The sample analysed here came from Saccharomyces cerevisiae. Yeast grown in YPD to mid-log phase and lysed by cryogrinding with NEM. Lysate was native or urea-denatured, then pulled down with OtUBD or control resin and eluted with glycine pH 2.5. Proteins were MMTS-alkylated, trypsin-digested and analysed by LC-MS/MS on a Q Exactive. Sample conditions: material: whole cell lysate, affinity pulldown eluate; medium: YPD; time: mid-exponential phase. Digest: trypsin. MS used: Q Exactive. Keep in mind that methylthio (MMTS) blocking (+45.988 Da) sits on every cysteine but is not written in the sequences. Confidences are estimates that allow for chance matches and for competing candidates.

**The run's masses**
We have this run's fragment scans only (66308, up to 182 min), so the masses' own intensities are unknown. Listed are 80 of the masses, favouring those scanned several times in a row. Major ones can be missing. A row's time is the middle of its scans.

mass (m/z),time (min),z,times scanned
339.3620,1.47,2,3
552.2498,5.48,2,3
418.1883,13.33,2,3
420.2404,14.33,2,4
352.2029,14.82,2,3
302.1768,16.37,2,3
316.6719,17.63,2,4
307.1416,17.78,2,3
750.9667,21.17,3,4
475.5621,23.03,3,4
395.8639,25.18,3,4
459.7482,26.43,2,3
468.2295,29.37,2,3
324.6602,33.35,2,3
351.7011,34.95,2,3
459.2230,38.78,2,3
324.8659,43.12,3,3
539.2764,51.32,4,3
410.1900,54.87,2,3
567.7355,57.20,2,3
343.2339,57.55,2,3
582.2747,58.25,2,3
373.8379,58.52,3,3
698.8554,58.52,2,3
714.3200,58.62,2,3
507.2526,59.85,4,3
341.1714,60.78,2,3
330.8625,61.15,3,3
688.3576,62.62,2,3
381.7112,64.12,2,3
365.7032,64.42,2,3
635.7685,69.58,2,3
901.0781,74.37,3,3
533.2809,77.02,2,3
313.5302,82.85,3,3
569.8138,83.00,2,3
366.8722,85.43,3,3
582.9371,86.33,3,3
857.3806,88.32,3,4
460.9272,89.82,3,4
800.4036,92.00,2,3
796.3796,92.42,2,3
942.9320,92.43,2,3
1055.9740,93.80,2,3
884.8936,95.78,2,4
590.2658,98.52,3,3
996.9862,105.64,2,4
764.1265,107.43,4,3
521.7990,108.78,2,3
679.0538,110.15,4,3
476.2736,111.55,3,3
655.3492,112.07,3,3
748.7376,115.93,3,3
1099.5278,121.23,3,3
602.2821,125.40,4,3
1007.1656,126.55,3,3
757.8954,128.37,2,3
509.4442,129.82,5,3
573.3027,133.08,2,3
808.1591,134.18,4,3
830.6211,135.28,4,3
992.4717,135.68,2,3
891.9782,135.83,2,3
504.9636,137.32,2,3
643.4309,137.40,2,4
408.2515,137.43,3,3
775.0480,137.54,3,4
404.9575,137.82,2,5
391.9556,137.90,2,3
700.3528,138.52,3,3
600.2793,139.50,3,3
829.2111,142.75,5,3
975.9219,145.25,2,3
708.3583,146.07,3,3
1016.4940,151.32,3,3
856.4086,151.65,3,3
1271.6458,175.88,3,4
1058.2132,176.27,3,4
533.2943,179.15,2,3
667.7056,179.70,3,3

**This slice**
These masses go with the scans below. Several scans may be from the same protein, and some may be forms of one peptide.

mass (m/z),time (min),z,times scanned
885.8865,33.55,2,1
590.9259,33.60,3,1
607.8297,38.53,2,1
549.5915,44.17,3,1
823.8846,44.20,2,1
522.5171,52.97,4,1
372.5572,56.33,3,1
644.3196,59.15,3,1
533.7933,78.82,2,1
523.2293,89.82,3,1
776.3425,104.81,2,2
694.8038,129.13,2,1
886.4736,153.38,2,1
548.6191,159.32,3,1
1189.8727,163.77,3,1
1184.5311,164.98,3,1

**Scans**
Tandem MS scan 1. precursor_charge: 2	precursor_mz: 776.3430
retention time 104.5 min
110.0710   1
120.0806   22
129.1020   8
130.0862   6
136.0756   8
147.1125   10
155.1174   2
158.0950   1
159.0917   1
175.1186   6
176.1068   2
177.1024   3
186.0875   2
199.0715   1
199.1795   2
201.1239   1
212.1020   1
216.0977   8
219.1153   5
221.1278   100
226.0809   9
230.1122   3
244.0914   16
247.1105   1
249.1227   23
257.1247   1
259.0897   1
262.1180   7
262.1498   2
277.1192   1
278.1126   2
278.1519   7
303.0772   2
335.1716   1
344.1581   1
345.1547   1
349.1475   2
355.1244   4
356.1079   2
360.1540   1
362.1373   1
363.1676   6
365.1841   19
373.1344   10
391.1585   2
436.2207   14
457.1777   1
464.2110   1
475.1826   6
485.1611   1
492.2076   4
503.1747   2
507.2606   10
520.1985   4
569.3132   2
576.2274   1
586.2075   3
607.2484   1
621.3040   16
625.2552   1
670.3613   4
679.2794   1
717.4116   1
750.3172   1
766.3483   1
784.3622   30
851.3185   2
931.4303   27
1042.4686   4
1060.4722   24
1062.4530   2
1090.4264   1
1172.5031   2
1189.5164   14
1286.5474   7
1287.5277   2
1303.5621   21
Peak identities:
  120.08 immonium F
  129.10 y1-H2O
  130.09 y1-NH3
  136.08 immonium Y
  147.11 y1
  186.09 int. NA
  212.10 int. AAS-H2O
  216.10 int. NE-CO
  221.13 a2
  226.08 int. NE-H2O
  230.11 int. AAS
  244.09 int. NE
  249.12 b2
  257.12 int. NAA
  259.09 int. EE
  262.12 int. FN
  277.12 int. EF
  278.11 int. YN
  278.15 y2
  335.17 a3
  344.16 int. NAAS
  345.15 b3-H2O
  349.15 int. YNA
  355.12 int. NEE-H2O
  363.17 b3
  365.18 y3
  373.13 int. NEE
  391.16 int. FNE
  436.22 y4
  464.21 a4
  475.18 b4-NH3
  492.21 b4
  507.26 y5
  520.20 int. FNEE
  621.30 y6
  766.35 y7-H2O
  784.36 y7
  931.43 y8
  1042.47 y9-H2O
  1060.47 y9
  1189.52 y10
  1303.56 y11
Likeliest peptide: TFNEEFYNAASMK [99%]
Source protein: Protein ECM21 (ECM21, P38167)

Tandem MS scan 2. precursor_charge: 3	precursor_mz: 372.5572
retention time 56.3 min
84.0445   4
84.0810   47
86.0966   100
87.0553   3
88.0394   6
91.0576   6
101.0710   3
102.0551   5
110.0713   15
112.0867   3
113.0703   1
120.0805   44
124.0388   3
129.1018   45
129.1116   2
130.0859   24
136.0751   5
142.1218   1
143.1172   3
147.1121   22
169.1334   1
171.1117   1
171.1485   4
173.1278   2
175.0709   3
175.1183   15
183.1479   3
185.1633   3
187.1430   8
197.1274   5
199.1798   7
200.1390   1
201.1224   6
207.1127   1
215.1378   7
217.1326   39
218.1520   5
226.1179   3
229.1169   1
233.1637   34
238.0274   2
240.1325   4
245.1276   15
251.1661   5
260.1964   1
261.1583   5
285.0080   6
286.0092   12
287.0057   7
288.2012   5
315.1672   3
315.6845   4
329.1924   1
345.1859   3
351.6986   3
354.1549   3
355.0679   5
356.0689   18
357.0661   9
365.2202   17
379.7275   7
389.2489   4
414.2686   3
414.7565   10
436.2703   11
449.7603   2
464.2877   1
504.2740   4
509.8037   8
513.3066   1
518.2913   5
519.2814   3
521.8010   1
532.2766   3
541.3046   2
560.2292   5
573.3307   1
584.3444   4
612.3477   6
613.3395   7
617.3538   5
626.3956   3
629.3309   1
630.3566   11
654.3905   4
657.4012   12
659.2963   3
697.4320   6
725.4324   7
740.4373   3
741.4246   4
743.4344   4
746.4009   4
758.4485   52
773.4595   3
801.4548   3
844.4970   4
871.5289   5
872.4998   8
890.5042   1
Peak identities:
  84.08 immonium K-NH3
  86.10 immonium L/I
  112.09 immonium R-NH3
  120.08 immonium F
  129.10 y1-H2O
  129.11 immonium R
  130.09 y1-NH3
  143.12 int. VA-CO
  147.11 y1
  169.13 int. PV-CO
  171.11 int. VA
  187.14 int. IT-CO
  197.13 int. PV
  200.14 y2-H2O
  201.12 y2-NH3
  215.14 int. IT
  217.13 a2
  218.15 y2
  233.16 int. FI-CO
  245.13 b2
  261.16 int. FI
  345.19 int. TSR
  351.70 b6++
  379.73 y7++
  414.27 y4
  436.27 y8++
  449.76 b8++
  509.80 y9++
  657.40 y6
  740.44 y7-H2O
  741.42 y7-NH3
  758.45 y7
  871.53 y8
Likeliest peptide: PFITSRPVAK [99%]
Source protein: Protein ECM21 (ECM21, P38167)

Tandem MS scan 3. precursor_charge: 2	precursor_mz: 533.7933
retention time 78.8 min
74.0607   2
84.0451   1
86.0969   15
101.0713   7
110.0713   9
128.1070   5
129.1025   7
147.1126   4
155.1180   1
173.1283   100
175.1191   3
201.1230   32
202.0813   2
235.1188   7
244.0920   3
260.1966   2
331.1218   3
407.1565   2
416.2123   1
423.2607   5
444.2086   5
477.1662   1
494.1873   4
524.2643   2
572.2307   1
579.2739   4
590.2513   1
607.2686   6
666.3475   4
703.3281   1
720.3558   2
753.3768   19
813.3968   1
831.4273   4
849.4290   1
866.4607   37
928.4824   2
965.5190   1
Peak identities:
  74.06 a1
  84.05 immonium E-H2O
  86.10 immonium L/I
  129.10 y1-H2O
  147.11 y1
  173.13 a2
  201.12 b2
  202.08 int. SN
  244.09 int. NE
  260.20 y2
  331.12 int. SNE
  407.16 int. NEY
  423.26 y3
  444.21 int. LSNE
  494.19 int. SNEY
  666.35 y5
  753.38 y6
  849.43 y7-NH3
  866.46 y7
Likeliest peptide: TVLSNEYLK [99%]
Source protein: Protein ECM21 (ECM21, P38167)

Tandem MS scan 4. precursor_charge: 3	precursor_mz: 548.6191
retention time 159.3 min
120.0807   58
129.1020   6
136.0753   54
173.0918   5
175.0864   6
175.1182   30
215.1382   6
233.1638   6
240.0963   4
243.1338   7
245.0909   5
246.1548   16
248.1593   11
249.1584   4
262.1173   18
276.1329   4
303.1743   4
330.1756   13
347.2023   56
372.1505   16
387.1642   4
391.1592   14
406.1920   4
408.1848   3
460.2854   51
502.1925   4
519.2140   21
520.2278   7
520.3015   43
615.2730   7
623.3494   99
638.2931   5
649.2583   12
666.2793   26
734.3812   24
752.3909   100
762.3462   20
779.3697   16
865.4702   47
Peak identities:
  120.08 immonium F
  136.08 immonium Y
  173.09 int. TA
  175.12 y1
  215.14 int. LT
  243.13 int. IE
  245.09 b2-NH3
  246.15 y2
  262.12 b2
  276.13 int. QF
  303.17 y5-H2O++
  330.18 y3-NH3
  347.20 y3
  372.15 int. NEQ
  391.16 b3
  406.19 int. IEY
  460.29 y4
  502.19 b4-NH3
  519.21 b4
  623.35 y5
  638.29 a5
  649.26 b5-NH3
  666.28 b5
  734.38 y6-H2O
  752.39 y6
  762.35 b6-NH3
  779.37 b6
  865.47 y7
Likeliest peptide: FNEQFLIEYLTAR [99%]
Source protein: Protein ECM21 (ECM21, P38167)

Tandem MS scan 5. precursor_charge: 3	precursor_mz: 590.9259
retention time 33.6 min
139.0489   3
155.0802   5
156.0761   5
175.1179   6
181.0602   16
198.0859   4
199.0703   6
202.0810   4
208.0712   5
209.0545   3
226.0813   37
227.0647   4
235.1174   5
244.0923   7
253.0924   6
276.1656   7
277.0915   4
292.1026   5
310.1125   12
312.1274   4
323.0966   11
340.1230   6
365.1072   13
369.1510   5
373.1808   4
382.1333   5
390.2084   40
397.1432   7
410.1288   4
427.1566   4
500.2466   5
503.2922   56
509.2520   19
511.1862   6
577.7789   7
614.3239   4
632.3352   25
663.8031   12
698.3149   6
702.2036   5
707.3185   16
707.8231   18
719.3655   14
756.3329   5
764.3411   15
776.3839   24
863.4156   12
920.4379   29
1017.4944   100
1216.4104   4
Peak identities:
  155.08 int. PG
  175.12 y1
  202.08 int. NS
  226.08 b2-H2O
  227.06 b2-NH3
  235.12 int. HP
  244.09 b2
  253.09 int. DH
  276.17 y2
  310.11 int. GDH
  340.12 b3-H2O
  373.18 y3-NH3
  390.21 y3
  397.14 int. SGDH
  427.16 b4-H2O
  500.25 y10-H2O++
  503.29 y4
  509.25 y10++
  577.78 y11++
  614.32 y5-H2O
  632.34 y5
  663.80 y13++
  698.31 y14-H2O++
  707.32 y14++
  707.82 y14++ isotope
  719.37 y6
  764.34 y15++
  776.38 y7
  863.42 y8
  920.44 y9
  1017.49 y10
Likeliest peptide: ENNSGDHPGSGSELNTR [99%]
Source protein: Protein ECM21 (ECM21, P38167)

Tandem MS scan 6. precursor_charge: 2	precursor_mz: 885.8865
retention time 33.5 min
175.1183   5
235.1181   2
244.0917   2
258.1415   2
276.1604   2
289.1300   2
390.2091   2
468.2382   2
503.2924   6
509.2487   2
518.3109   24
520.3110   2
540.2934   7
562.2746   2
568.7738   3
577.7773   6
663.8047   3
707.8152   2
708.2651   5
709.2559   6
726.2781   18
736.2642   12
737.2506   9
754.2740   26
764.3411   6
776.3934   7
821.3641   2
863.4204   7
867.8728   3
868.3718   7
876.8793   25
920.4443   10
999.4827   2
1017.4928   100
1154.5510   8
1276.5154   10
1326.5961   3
Same neutral mass as scan 5, at another charge and at about the same time. The peaks in common include scan 5's y7, y8, y9, y10, y10++, y11++, y13++ and y15++.
Peak identities:
  175.12 y1
  235.12 int. HP
  244.09 b2
  390.21 y3
  503.29 y4
  509.25 y10++
  568.77 y11-H2O++
  577.78 y11++
  663.80 y13++
  726.28 a7
  736.26 b7-H2O
  737.25 b7-NH3
  754.27 b7
  764.34 y15++
  776.39 y7
  821.36 y16++
  863.42 y8
  876.88 prec-H2O++
  920.44 y9
  999.48 y10-H2O
  1017.49 y10
  1154.55 y11
  1326.60 y13
Likeliest peptide: ENNSGDHPGSGSELNTR [99%]
Source protein: Protein ECM21 (ECM21, P38167)

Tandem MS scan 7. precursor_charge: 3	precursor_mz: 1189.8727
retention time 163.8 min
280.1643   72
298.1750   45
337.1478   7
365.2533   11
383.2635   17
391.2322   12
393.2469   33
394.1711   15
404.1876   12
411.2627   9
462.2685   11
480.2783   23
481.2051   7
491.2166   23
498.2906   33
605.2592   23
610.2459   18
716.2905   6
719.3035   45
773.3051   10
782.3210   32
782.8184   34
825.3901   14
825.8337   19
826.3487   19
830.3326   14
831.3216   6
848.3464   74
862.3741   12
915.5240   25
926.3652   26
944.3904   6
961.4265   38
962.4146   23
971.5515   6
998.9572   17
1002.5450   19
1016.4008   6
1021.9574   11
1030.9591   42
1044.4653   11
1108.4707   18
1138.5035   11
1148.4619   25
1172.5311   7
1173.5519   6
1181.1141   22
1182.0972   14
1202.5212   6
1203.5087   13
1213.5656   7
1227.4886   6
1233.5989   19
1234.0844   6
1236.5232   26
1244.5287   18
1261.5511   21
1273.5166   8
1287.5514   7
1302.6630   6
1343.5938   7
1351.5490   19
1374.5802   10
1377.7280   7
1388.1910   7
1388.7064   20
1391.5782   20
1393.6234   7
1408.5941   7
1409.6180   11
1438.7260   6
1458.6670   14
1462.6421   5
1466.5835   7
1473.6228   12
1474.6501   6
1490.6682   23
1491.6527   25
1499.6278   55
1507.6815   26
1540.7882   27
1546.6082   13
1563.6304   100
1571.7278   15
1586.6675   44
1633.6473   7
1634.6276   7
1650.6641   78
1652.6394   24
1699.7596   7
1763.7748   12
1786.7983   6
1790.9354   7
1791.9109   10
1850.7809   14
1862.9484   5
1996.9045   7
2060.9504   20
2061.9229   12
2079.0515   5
Peak identities:
  280.16 int. PLS-H2O
  298.18 int. PLS
  404.19 y3
  491.22 y4
  498.29 int. PLSIS
  605.26 y5
  610.25 y10-NH3++
  716.29 int. PDDQM(ox)I
  719.30 y6
  773.31 y13-H2O++
  782.32 y13++
  782.82 y13++ isotope
  825.83 y14++
  830.33 y7-H2O
  831.32 y7-NH3
  848.35 y7
  961.43 y8
  998.96 y18-CH4SO++
  1016.40 b8-NH3
  1021.96 y18-H2O++
  1030.96 y18++
  1044.47 y9-CH4SO
  1108.47 y9
  1148.46 b9
  1172.53 y10-CH4SO
  1236.52 y10
  1244.53 b10-NH3
  1261.55 b10
  1287.55 y11-CH4SO
  1351.55 y11
  1391.58 b11-NH3
  1466.58 y12
  1490.67 b12-NH3
  1499.63 y13-CH4SO
  1507.68 b12
  1546.61 y13-NH3
  1563.63 y13
  1586.67 y14-CH4SO
  1633.65 y14-NH3
  1650.66 y14
  1850.78 y16
  1996.90 y18-CH4SO
Likeliest peptide: WNLNDENFDLFVPLSISPDDQM(ox)IENNSNDR [99%]
Source protein: Protein ECM21 (ECM21, P38167)

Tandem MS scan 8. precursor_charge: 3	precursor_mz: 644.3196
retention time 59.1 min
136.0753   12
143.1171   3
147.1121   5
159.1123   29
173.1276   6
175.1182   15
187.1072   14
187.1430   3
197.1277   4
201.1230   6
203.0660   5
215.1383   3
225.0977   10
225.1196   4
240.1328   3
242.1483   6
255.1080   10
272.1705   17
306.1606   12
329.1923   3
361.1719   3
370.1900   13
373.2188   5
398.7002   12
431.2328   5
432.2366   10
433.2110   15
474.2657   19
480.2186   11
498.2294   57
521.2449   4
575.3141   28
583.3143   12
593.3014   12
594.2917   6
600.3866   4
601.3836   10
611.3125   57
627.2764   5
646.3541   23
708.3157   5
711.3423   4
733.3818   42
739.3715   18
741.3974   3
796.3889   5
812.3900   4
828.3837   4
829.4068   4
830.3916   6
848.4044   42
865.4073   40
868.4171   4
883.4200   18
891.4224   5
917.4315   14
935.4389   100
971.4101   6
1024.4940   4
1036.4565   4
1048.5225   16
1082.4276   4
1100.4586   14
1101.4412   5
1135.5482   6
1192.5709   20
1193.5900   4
Peak identities:
  173.13 int. SI-CO
  175.12 y1
  201.12 int. SI
  203.07 int. SD
  225.10 b2
  242.15 int. IQ
  272.17 y2
  306.16 b6++
  361.17 int. STTA
  370.19 b7++
  373.22 y3
  398.70 b8++
  433.21 b9-H2O++
  474.27 y4
  480.22 b5-H2O
  498.23 b5
  575.31 y5
  583.31 a6
  593.30 b6-H2O
  611.31 b6
  646.35 y6
  733.38 y7
  739.37 b7
  796.39 b8
  830.39 b17++
  848.40 y8
  865.41 b9-H2O
  883.42 b9
  917.43 y9-H2O
  935.44 y9
  1048.52 y10
  1135.55 y11
  1192.57 y12
Likeliest peptide: HSTTAIQGSISDSATTTPR [99%]
Source protein: Protein ECM21 (ECM21, P38167)

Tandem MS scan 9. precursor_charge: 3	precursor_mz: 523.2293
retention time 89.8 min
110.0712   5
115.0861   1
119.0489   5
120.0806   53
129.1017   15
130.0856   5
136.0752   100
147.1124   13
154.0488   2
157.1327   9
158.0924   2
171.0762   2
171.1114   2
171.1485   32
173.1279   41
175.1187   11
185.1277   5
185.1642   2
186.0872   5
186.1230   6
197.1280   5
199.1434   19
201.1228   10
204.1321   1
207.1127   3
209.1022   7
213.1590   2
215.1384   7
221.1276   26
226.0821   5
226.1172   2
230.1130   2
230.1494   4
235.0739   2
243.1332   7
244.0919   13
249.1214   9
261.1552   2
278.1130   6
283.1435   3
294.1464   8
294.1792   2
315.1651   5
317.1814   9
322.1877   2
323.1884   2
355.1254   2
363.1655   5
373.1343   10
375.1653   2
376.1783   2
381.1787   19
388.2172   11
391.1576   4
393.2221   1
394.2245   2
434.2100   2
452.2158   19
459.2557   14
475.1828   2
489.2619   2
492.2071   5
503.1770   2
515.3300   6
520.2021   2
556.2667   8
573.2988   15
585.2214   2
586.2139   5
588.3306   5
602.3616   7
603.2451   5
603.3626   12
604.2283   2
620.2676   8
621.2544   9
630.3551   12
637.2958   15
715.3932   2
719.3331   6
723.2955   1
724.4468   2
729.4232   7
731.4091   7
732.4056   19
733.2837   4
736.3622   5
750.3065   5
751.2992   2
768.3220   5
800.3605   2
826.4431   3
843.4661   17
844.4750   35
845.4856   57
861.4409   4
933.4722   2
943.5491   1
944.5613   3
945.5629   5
Relative to scan 1, the neutral mass is about 15.99 Da heavier. The peaks in common include scan 1's b2, b3, b4 and y1. Moved by the same mass: scan 1's y2 to 294.15, y3 to 381.18, y4 to 452.22, y6 to 637.30, y7 to 800.36.
Peak identities:
  120.08 immonium F
  129.10 y1-H2O
  130.09 y1-NH3
  136.08 immonium Y
  147.11 y1
  221.13 a2
  230.11 int. AAS
  230.15 y2-CH4SO
  249.12 b2
  294.15 y2
  317.18 y3-CH4SO
  355.13 int. NEE-H2O
  363.17 b3
  373.13 int. NEE
  381.18 y3
  388.22 y4-CH4SO
  391.16 int. FNE
  434.21 y4-H2O
  452.22 y4
  459.26 y5-CH4SO
  475.18 b4-NH3
  492.21 b4
  520.20 int. FNEE
  573.30 y6-CH4SO
  603.25 b5-H2O
  604.23 b5-NH3
  620.27 y6-NH3
  621.25 b5
  637.30 y6
  736.36 y7-CH4SO
  750.31 b6-H2O
  768.32 b6
  800.36 y7
Likeliest peptide: TFNEEFYNAASM(ox)K [99%]
Source protein: Protein ECM21 (ECM21, P38167)

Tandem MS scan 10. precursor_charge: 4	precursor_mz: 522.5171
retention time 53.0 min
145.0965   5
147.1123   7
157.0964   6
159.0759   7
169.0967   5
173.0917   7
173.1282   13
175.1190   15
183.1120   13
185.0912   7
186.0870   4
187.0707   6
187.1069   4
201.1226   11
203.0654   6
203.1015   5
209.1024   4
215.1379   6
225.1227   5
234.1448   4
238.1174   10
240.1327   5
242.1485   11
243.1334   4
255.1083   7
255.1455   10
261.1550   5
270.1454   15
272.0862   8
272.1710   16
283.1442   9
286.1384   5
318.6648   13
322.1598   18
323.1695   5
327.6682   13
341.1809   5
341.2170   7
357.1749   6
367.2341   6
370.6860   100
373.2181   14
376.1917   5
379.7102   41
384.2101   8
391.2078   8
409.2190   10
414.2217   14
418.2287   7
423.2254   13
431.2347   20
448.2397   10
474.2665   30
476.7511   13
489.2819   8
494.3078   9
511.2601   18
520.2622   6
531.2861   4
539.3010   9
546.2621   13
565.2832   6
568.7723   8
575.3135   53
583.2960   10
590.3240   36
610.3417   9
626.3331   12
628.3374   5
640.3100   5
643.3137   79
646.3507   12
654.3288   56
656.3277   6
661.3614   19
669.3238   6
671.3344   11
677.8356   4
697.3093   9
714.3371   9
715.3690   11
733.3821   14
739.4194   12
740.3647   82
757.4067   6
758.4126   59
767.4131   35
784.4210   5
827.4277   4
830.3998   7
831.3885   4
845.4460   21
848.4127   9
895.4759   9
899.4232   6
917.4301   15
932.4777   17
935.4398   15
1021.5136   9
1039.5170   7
Against scan 8, this peptide measures about 156.10 Da heavier. Recurring here: scan 8's y2, y3, y4, y5, y6, y7, y8 and y9. Moved by the same mass, divided by the ion's charge: that scan's b5 to 654.33 (b6 here), b6 to 767.41 (b7 here), b6++ to 384.21 (b7++ here), b7 to 895.48 (b8 here), b7++ to 448.24 (b8++ here).
Peak identities:
  175.12 y1
  255.15 y2-NH3
  272.17 y2
  283.14 b5-H2O++
  318.66 b6-H2O++
  327.67 b6++
  373.22 y3
  384.21 b7++
  448.24 b8++
  474.27 y4
  476.75 b9++
  511.26 b10-H2O++
  520.26 b10++
  565.28 b5-H2O
  575.31 y5
  583.30 b5
  626.33 a6
  628.34 y6-H2O
  646.35 y6
  654.33 b6
  669.32 b13-NH3++
  677.84 b13++
  715.37 y7-H2O
  733.38 y7
  739.42 a7
  767.41 b7
  830.40 y8-H2O
  831.39 y8-NH3
  848.41 y8
  895.48 b8
  917.43 y9-H2O
  935.44 y9
  1021.51 b10-H2O
  1039.52 b10
Likeliest peptide: RHSTTAIQGSISDSATTTPR [99%]
Source protein: Protein ECM21 (ECM21, P38167)

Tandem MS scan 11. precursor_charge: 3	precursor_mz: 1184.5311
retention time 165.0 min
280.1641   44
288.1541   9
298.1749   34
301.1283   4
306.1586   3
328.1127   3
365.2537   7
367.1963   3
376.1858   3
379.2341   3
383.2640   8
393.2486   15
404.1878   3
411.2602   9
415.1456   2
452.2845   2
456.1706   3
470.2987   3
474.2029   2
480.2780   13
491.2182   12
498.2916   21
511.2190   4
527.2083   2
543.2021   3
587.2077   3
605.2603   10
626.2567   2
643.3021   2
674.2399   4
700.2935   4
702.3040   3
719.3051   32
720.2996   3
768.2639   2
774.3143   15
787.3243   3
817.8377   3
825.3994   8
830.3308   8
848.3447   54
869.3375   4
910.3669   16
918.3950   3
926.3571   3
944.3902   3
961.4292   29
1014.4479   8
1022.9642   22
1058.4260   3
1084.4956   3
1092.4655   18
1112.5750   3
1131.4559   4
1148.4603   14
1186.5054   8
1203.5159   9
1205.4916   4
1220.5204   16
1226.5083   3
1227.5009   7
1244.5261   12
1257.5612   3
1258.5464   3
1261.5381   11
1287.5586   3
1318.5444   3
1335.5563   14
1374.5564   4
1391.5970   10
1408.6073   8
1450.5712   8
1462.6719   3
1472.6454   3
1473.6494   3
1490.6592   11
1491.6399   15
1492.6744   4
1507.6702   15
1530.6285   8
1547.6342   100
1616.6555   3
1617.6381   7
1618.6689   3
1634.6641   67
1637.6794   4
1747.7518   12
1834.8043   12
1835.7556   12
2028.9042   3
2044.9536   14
Against scan 7, the neutral mass is about 16.02 Da lighter. Shared peaks include that scan's b10, b12, y3, y4, y5, y6, y7 and y8. Shifted by that mass, divided by the ion's charge: scan 7's y9 to 1092.47, y10 to 1220.52, y12 to 1450.57, y13 to 1547.63, y13++ to 774.31.
Peak identities:
  280.16 int. PLS-H2O
  288.15 int. SIS
  298.17 int. PLS
  301.13 b2
  328.11 int. PDD
  376.19 int. FDL
  404.19 y3
  411.26 int. PLSI
  415.15 int. SPDD
  456.17 int. PDDQ
  491.22 y4
  498.29 int. PLSIS
  587.21 int. PDDQM
  605.26 y5
  626.26 b5-NH3
  700.29 int. PDDQMI
  719.31 y6
  774.31 y13++
  817.84 y14++
  830.33 y7-H2O
  848.34 y7
  869.34 b7-NH3
  944.39 y8-NH3
  961.43 y8
  1014.45 y18-NH3++
  1022.96 y18++
  1084.50 y28+++
  1092.47 y9
  1148.46 b9
  1203.52 y10-NH3
  1220.52 y10
  1244.53 b10-NH3
  1261.54 b10
  1318.54 y11-NH3
  1335.56 y11
  1391.60 b11-NH3
  1408.61 b11
  1450.57 y12
  1490.66 b12-NH3
  1507.67 b12
  1530.63 y13-NH3
  1547.63 y13
  1616.66 y14-H2O
  1617.64 y14-NH3
  1634.66 y14
  1747.75 y15
  1834.80 y16
Likeliest peptide: WNLNDENFDLFVPLSISPDDQMIENNSNDR [90%]
Source protein: Protein ECM21 (ECM21, P38167)

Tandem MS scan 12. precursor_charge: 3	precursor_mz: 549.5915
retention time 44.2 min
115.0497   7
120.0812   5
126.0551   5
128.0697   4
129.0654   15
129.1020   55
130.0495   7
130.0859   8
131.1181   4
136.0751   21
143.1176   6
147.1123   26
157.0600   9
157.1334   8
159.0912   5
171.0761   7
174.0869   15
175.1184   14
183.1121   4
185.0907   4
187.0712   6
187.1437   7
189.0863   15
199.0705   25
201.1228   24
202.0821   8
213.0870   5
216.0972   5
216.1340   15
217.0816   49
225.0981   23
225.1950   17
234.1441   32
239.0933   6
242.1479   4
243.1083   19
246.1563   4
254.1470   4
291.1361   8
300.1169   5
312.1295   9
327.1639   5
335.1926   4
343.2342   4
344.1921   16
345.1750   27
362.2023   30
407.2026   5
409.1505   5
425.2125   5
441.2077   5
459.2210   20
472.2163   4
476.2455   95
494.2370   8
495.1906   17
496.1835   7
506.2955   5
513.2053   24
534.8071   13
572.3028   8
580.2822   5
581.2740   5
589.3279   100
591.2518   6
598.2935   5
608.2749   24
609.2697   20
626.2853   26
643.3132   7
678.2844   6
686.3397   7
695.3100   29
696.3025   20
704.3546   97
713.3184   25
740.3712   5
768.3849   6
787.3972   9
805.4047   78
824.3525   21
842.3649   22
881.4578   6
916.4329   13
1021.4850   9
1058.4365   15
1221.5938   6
Peak identities:
  129.10 y1-H2O
  130.09 y1-NH3
  147.11 y1
  174.09 a2
  183.11 int. SL-H2O
  189.09 int. SE-CO
  199.07 int. SE-H2O
  201.12 int. SL
  202.08 b2
  216.10 int. QS
  216.13 y2-H2O
  217.08 int. SE
  225.10 int. SH
  234.14 y2
  243.11 int. NQ
  312.13 int. SSH
  344.19 y3-H2O
  345.18 y3-NH3
  362.20 y3
  409.15 b4-NH3
  425.21 int. SHSL
  459.22 y4-NH3
  476.25 y4
  495.19 b5-H2O
  496.18 b5-NH3
  513.21 b5
  572.30 y5-NH3
  589.33 y5
  598.29 a6
  608.27 b6-H2O
  609.27 b6-NH3
  626.29 b6
  686.34 y6-H2O
  695.31 b7-H2O
  696.30 b7-NH3
  704.35 y6
  713.32 b7
  787.40 y7-H2O
  805.40 y7
  824.35 b8-H2O
  842.36 b8
  916.43 y8-H2O
  1021.49 y9
  1058.44 b10
  1221.59 y11
Likeliest peptide: NSSHSLSETDLNQSK [99%]
Source protein: Protein ECM21 (ECM21, P38167)

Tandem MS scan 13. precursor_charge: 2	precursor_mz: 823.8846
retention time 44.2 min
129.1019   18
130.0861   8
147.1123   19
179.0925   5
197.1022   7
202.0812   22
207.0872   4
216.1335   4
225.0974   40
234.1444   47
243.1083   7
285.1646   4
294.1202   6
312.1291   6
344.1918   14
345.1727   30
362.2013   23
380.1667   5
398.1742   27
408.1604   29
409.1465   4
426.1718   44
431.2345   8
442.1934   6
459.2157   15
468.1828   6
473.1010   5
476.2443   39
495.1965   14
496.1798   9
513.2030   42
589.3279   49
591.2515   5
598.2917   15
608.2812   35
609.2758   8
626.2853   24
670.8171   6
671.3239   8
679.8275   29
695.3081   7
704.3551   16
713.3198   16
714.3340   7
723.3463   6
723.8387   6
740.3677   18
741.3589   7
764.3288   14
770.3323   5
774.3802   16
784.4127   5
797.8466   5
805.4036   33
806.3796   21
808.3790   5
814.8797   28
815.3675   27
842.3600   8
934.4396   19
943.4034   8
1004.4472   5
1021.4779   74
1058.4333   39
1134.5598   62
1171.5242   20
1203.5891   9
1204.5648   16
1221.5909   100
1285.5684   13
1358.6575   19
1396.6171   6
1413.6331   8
Same neutral mass as scan 12, in a different charge state and at about the same time. Shared peaks include scan 12's y2, y3, y4, y5, y6, y7, y9 and y11.
Peak identities:
  129.10 y1-H2O
  130.09 y1-NH3
  147.11 y1
  197.10 int. SH-CO
  202.08 b2
  207.09 int. SH-H2O
  216.13 y2-H2O
  225.10 int. SH
  234.14 y2
  243.11 int. NQ
  294.12 int. SSH-H2O
  312.13 int. SSH
  344.19 y3-H2O
  345.17 y3-NH3
  362.20 y3
  398.17 a4
  408.16 b4-H2O
  409.15 b4-NH3
  426.17 b4
  459.22 y4-NH3
  476.24 y4
  495.20 b5-H2O
  496.18 b5-NH3
  513.20 b5
  589.33 y5
  598.29 a6
  608.28 b6-H2O
  626.29 b6
  670.82 y12-H2O++
  671.32 y12-H2O++ isotope
  679.83 y12++
  695.31 b7-H2O
  704.36 y6
  713.32 b7
  714.33 y13-H2O++
  723.35 y13++
  805.40 y7
  814.88 prec-H2O++
  815.37 prec-NH3++
  842.36 b8
  934.44 y8
  943.40 b9
  1004.45 y9-NH3
  1021.48 y9
  1058.43 b10
  1134.56 y10
  1171.52 b11
  1203.59 y11-H2O
  1204.56 y11-NH3
  1221.59 y11
  1285.57 b12
  1358.66 y12
  1413.63 b13
Likeliest peptide: NSSHSLSETDLNQSK [99%]
Source protein: Protein ECM21 (ECM21, P38167)

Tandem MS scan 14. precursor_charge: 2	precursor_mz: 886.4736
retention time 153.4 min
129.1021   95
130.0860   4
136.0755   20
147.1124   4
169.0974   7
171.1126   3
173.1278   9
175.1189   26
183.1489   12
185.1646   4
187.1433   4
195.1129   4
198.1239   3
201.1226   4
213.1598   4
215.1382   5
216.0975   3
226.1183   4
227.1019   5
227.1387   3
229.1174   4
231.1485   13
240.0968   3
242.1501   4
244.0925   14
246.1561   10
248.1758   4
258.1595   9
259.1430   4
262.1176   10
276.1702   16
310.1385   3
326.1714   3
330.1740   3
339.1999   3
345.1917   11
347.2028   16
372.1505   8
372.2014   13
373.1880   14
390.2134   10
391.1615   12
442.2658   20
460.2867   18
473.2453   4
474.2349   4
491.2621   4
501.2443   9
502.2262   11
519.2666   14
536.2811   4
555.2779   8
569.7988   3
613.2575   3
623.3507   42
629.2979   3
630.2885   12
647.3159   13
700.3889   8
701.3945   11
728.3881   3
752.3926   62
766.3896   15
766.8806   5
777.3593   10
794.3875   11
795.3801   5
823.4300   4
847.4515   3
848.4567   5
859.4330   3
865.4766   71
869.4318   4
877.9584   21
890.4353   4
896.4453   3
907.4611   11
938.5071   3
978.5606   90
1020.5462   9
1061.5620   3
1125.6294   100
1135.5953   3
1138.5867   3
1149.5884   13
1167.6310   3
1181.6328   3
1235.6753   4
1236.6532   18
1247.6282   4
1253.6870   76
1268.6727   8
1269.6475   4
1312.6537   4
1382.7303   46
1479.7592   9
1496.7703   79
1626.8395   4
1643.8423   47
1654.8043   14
Against scan 4, the neutral mass is about 128.10 Da heavier. The peaks in common include that scan's y1, y2, y3, y4, y5, y6 and y7. Shifted by that mass: that scan's b2 to 390.21 (b3 here), b4 to 647.32 (b5 here), b5 to 794.39 (b6 here), b6 to 907.46 (b7 here).
Peak identities:
  136.08 immonium Y
  175.12 y1
  187.14 int. LT-CO
  215.14 int. LT
  216.10 int. NE-CO
  244.09 int. NE
  246.16 y2
  248.18 a2
  258.16 b2-H2O
  259.14 b2-NH3
  262.12 int. FN
  276.17 b2
  330.17 y3-NH3
  347.20 y3
  372.15 int. NEQ
  372.20 b3-H2O
  373.19 b3-NH3
  390.21 b3
  391.16 int. FNE
  460.29 y4
  501.24 b4-H2O
  502.23 b4-NH3
  623.35 y5
  629.30 b5-H2O
  630.29 b5-NH3
  647.32 b5
  752.39 y6
  766.39 a6
  777.36 b6-NH3
  794.39 b6
  848.46 y7-NH3
  865.48 y7
  877.96 prec-NH3++
  890.44 b7-NH3
  907.46 b7
  978.56 y8
  1020.55 b8
  1125.63 y9
  1149.59 b9
  1235.68 y10-H2O
  1236.65 y10-NH3
  1253.69 y10
  1312.65 b10
  1382.73 y11
  1496.77 y12
  1643.84 y13
Likeliest peptide: KFNEQFLIEYLTAR [99%]
Source protein: Protein ECM21 (ECM21, P38167)

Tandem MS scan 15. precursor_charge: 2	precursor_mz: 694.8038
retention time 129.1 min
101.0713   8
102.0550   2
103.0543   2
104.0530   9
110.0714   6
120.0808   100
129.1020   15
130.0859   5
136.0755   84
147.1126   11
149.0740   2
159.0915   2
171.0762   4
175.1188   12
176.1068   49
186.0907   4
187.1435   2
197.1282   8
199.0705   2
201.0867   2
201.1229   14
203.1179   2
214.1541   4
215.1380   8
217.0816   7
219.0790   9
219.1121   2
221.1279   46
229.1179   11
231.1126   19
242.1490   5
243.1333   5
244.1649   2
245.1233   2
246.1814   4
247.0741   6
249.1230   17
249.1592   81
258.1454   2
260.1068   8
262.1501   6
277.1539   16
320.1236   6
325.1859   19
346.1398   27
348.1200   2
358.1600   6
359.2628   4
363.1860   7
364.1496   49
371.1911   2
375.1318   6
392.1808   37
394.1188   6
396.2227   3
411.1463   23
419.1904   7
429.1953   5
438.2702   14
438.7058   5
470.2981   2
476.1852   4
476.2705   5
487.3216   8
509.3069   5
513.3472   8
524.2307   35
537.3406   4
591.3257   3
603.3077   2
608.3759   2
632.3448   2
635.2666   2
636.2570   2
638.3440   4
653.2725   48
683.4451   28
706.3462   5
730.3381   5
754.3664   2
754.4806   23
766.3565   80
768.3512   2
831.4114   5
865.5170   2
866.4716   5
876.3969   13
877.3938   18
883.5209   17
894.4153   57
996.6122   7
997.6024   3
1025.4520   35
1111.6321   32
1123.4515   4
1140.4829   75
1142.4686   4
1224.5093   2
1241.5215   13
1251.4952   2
Peak identities:
  101.07 immonium Q
  102.06 immonium E
  104.05 immonium M
  120.08 immonium F
  175.12 y1
  199.07 int. TD-H2O
  214.15 int. QL-CO
  215.14 int. LE-CO
  217.08 int. TD
  219.08 int. DM-CO
  221.13 a2
  231.11 b2-H2O
  242.15 int. QL
  243.13 int. LE
  245.12 y2-NH3
  247.07 int. DM
  249.12 b2
  260.11 int. MQ
  262.15 y2
  346.14 b3-H2O
  348.12 int. TDM
  364.15 b3
  371.19 int. QLE
  375.13 int. DMQ
  394.12 y3-NH3
  411.15 y3
  438.71 y7-H2O++
  524.23 y4
  635.27 y5-H2O
  653.27 y5
  766.36 y6
  876.40 y7-H2O
  877.39 y7-NH3
  894.42 y7
  1025.45 y8
  1123.45 y9-NH3
  1140.48 y9
  1224.51 y10-NH3
  1241.52 y10
Likeliest peptide: FTDMQLELCSR [99%]
Source protein: Protein ECM21 (ECM21, P38167)

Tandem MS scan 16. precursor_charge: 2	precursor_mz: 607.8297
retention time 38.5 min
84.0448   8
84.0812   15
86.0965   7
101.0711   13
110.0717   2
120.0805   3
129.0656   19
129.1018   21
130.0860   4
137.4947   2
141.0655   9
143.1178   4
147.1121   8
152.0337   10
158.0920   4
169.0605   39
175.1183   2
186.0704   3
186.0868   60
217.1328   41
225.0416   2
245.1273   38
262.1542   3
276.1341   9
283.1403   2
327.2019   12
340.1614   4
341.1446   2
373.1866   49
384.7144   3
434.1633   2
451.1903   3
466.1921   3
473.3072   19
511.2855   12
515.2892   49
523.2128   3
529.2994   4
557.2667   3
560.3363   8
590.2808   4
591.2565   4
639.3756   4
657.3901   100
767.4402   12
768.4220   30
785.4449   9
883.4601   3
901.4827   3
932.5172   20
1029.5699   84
Peak identities:
  84.04 immonium Q-NH3
  84.08 immonium K-NH3
  101.07 immonium Q
  120.08 immonium F
  129.10 y1-H2O
  130.09 y1-NH3
  147.11 y1
  158.09 a2
  169.06 b2-NH3
  186.09 b2
  217.13 int. PF-CO
  245.13 int. PF
  276.13 int. FQ
  283.14 b3
  327.20 int. PTK
  373.19 int. QPF
  384.71 y7-NH3++
  473.31 y4
  511.29 int. PSPTK
  515.29 y9++
  557.27 int. PFQPS
  560.34 y5
  639.38 y6-H2O
  657.39 y6
  767.44 y7-H2O
  768.42 y7-NH3
  785.44 y7
  932.52 y8
  1029.57 y9
Likeliest peptide: GQPFQPSPTKK [99%]
Source protein: Protein ECM21 (ECM21, P38167)

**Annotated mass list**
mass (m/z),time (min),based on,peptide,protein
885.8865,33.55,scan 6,ENNSGDHPGSGSELNTR,ECM21
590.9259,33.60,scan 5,ENNSGDHPGSGSELNTR,ECM21
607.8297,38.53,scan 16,GQPFQPSPTKK,ECM21
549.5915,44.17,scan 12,NSSHSLSETDLNQSK,ECM21
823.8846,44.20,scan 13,NSSHSLSETDLNQSK,ECM21
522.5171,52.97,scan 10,RHSTTAIQGSISDSATTTPR,ECM21
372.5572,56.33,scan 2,PFITSRPVAK,ECM21
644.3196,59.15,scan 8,HSTTAIQGSISDSATTTPR,ECM21
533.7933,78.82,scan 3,TVLSNEYLK,ECM21
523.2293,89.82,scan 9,TFNEEFYNAASM(ox)K,ECM21
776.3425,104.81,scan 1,TFNEEFYNAASMK,ECM21
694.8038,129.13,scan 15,FTDMQLELCSR,ECM21
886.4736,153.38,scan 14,KFNEQFLIEYLTAR,ECM21
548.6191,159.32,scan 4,FNEQFLIEYLTAR,ECM21
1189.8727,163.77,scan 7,WNLNDENFDLFVPLSISPDDQM(ox)IENNSNDR,ECM21
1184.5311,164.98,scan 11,WNLNDENFDLFVPLSISPDDQMIENNSNDR,ECM21

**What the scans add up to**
- Scans 1, 2, 3, 4, 5, 6, 7, 8, 9, 10, 11, 12, 13, 14, 15 and 16: 12 peptides of Protein ECM21 (ECM21, P38167). These scans cover residues 2-37, 106-125, 191-204, 211-219, 297-313, 338-348 and 362-404 of its 1117 residues.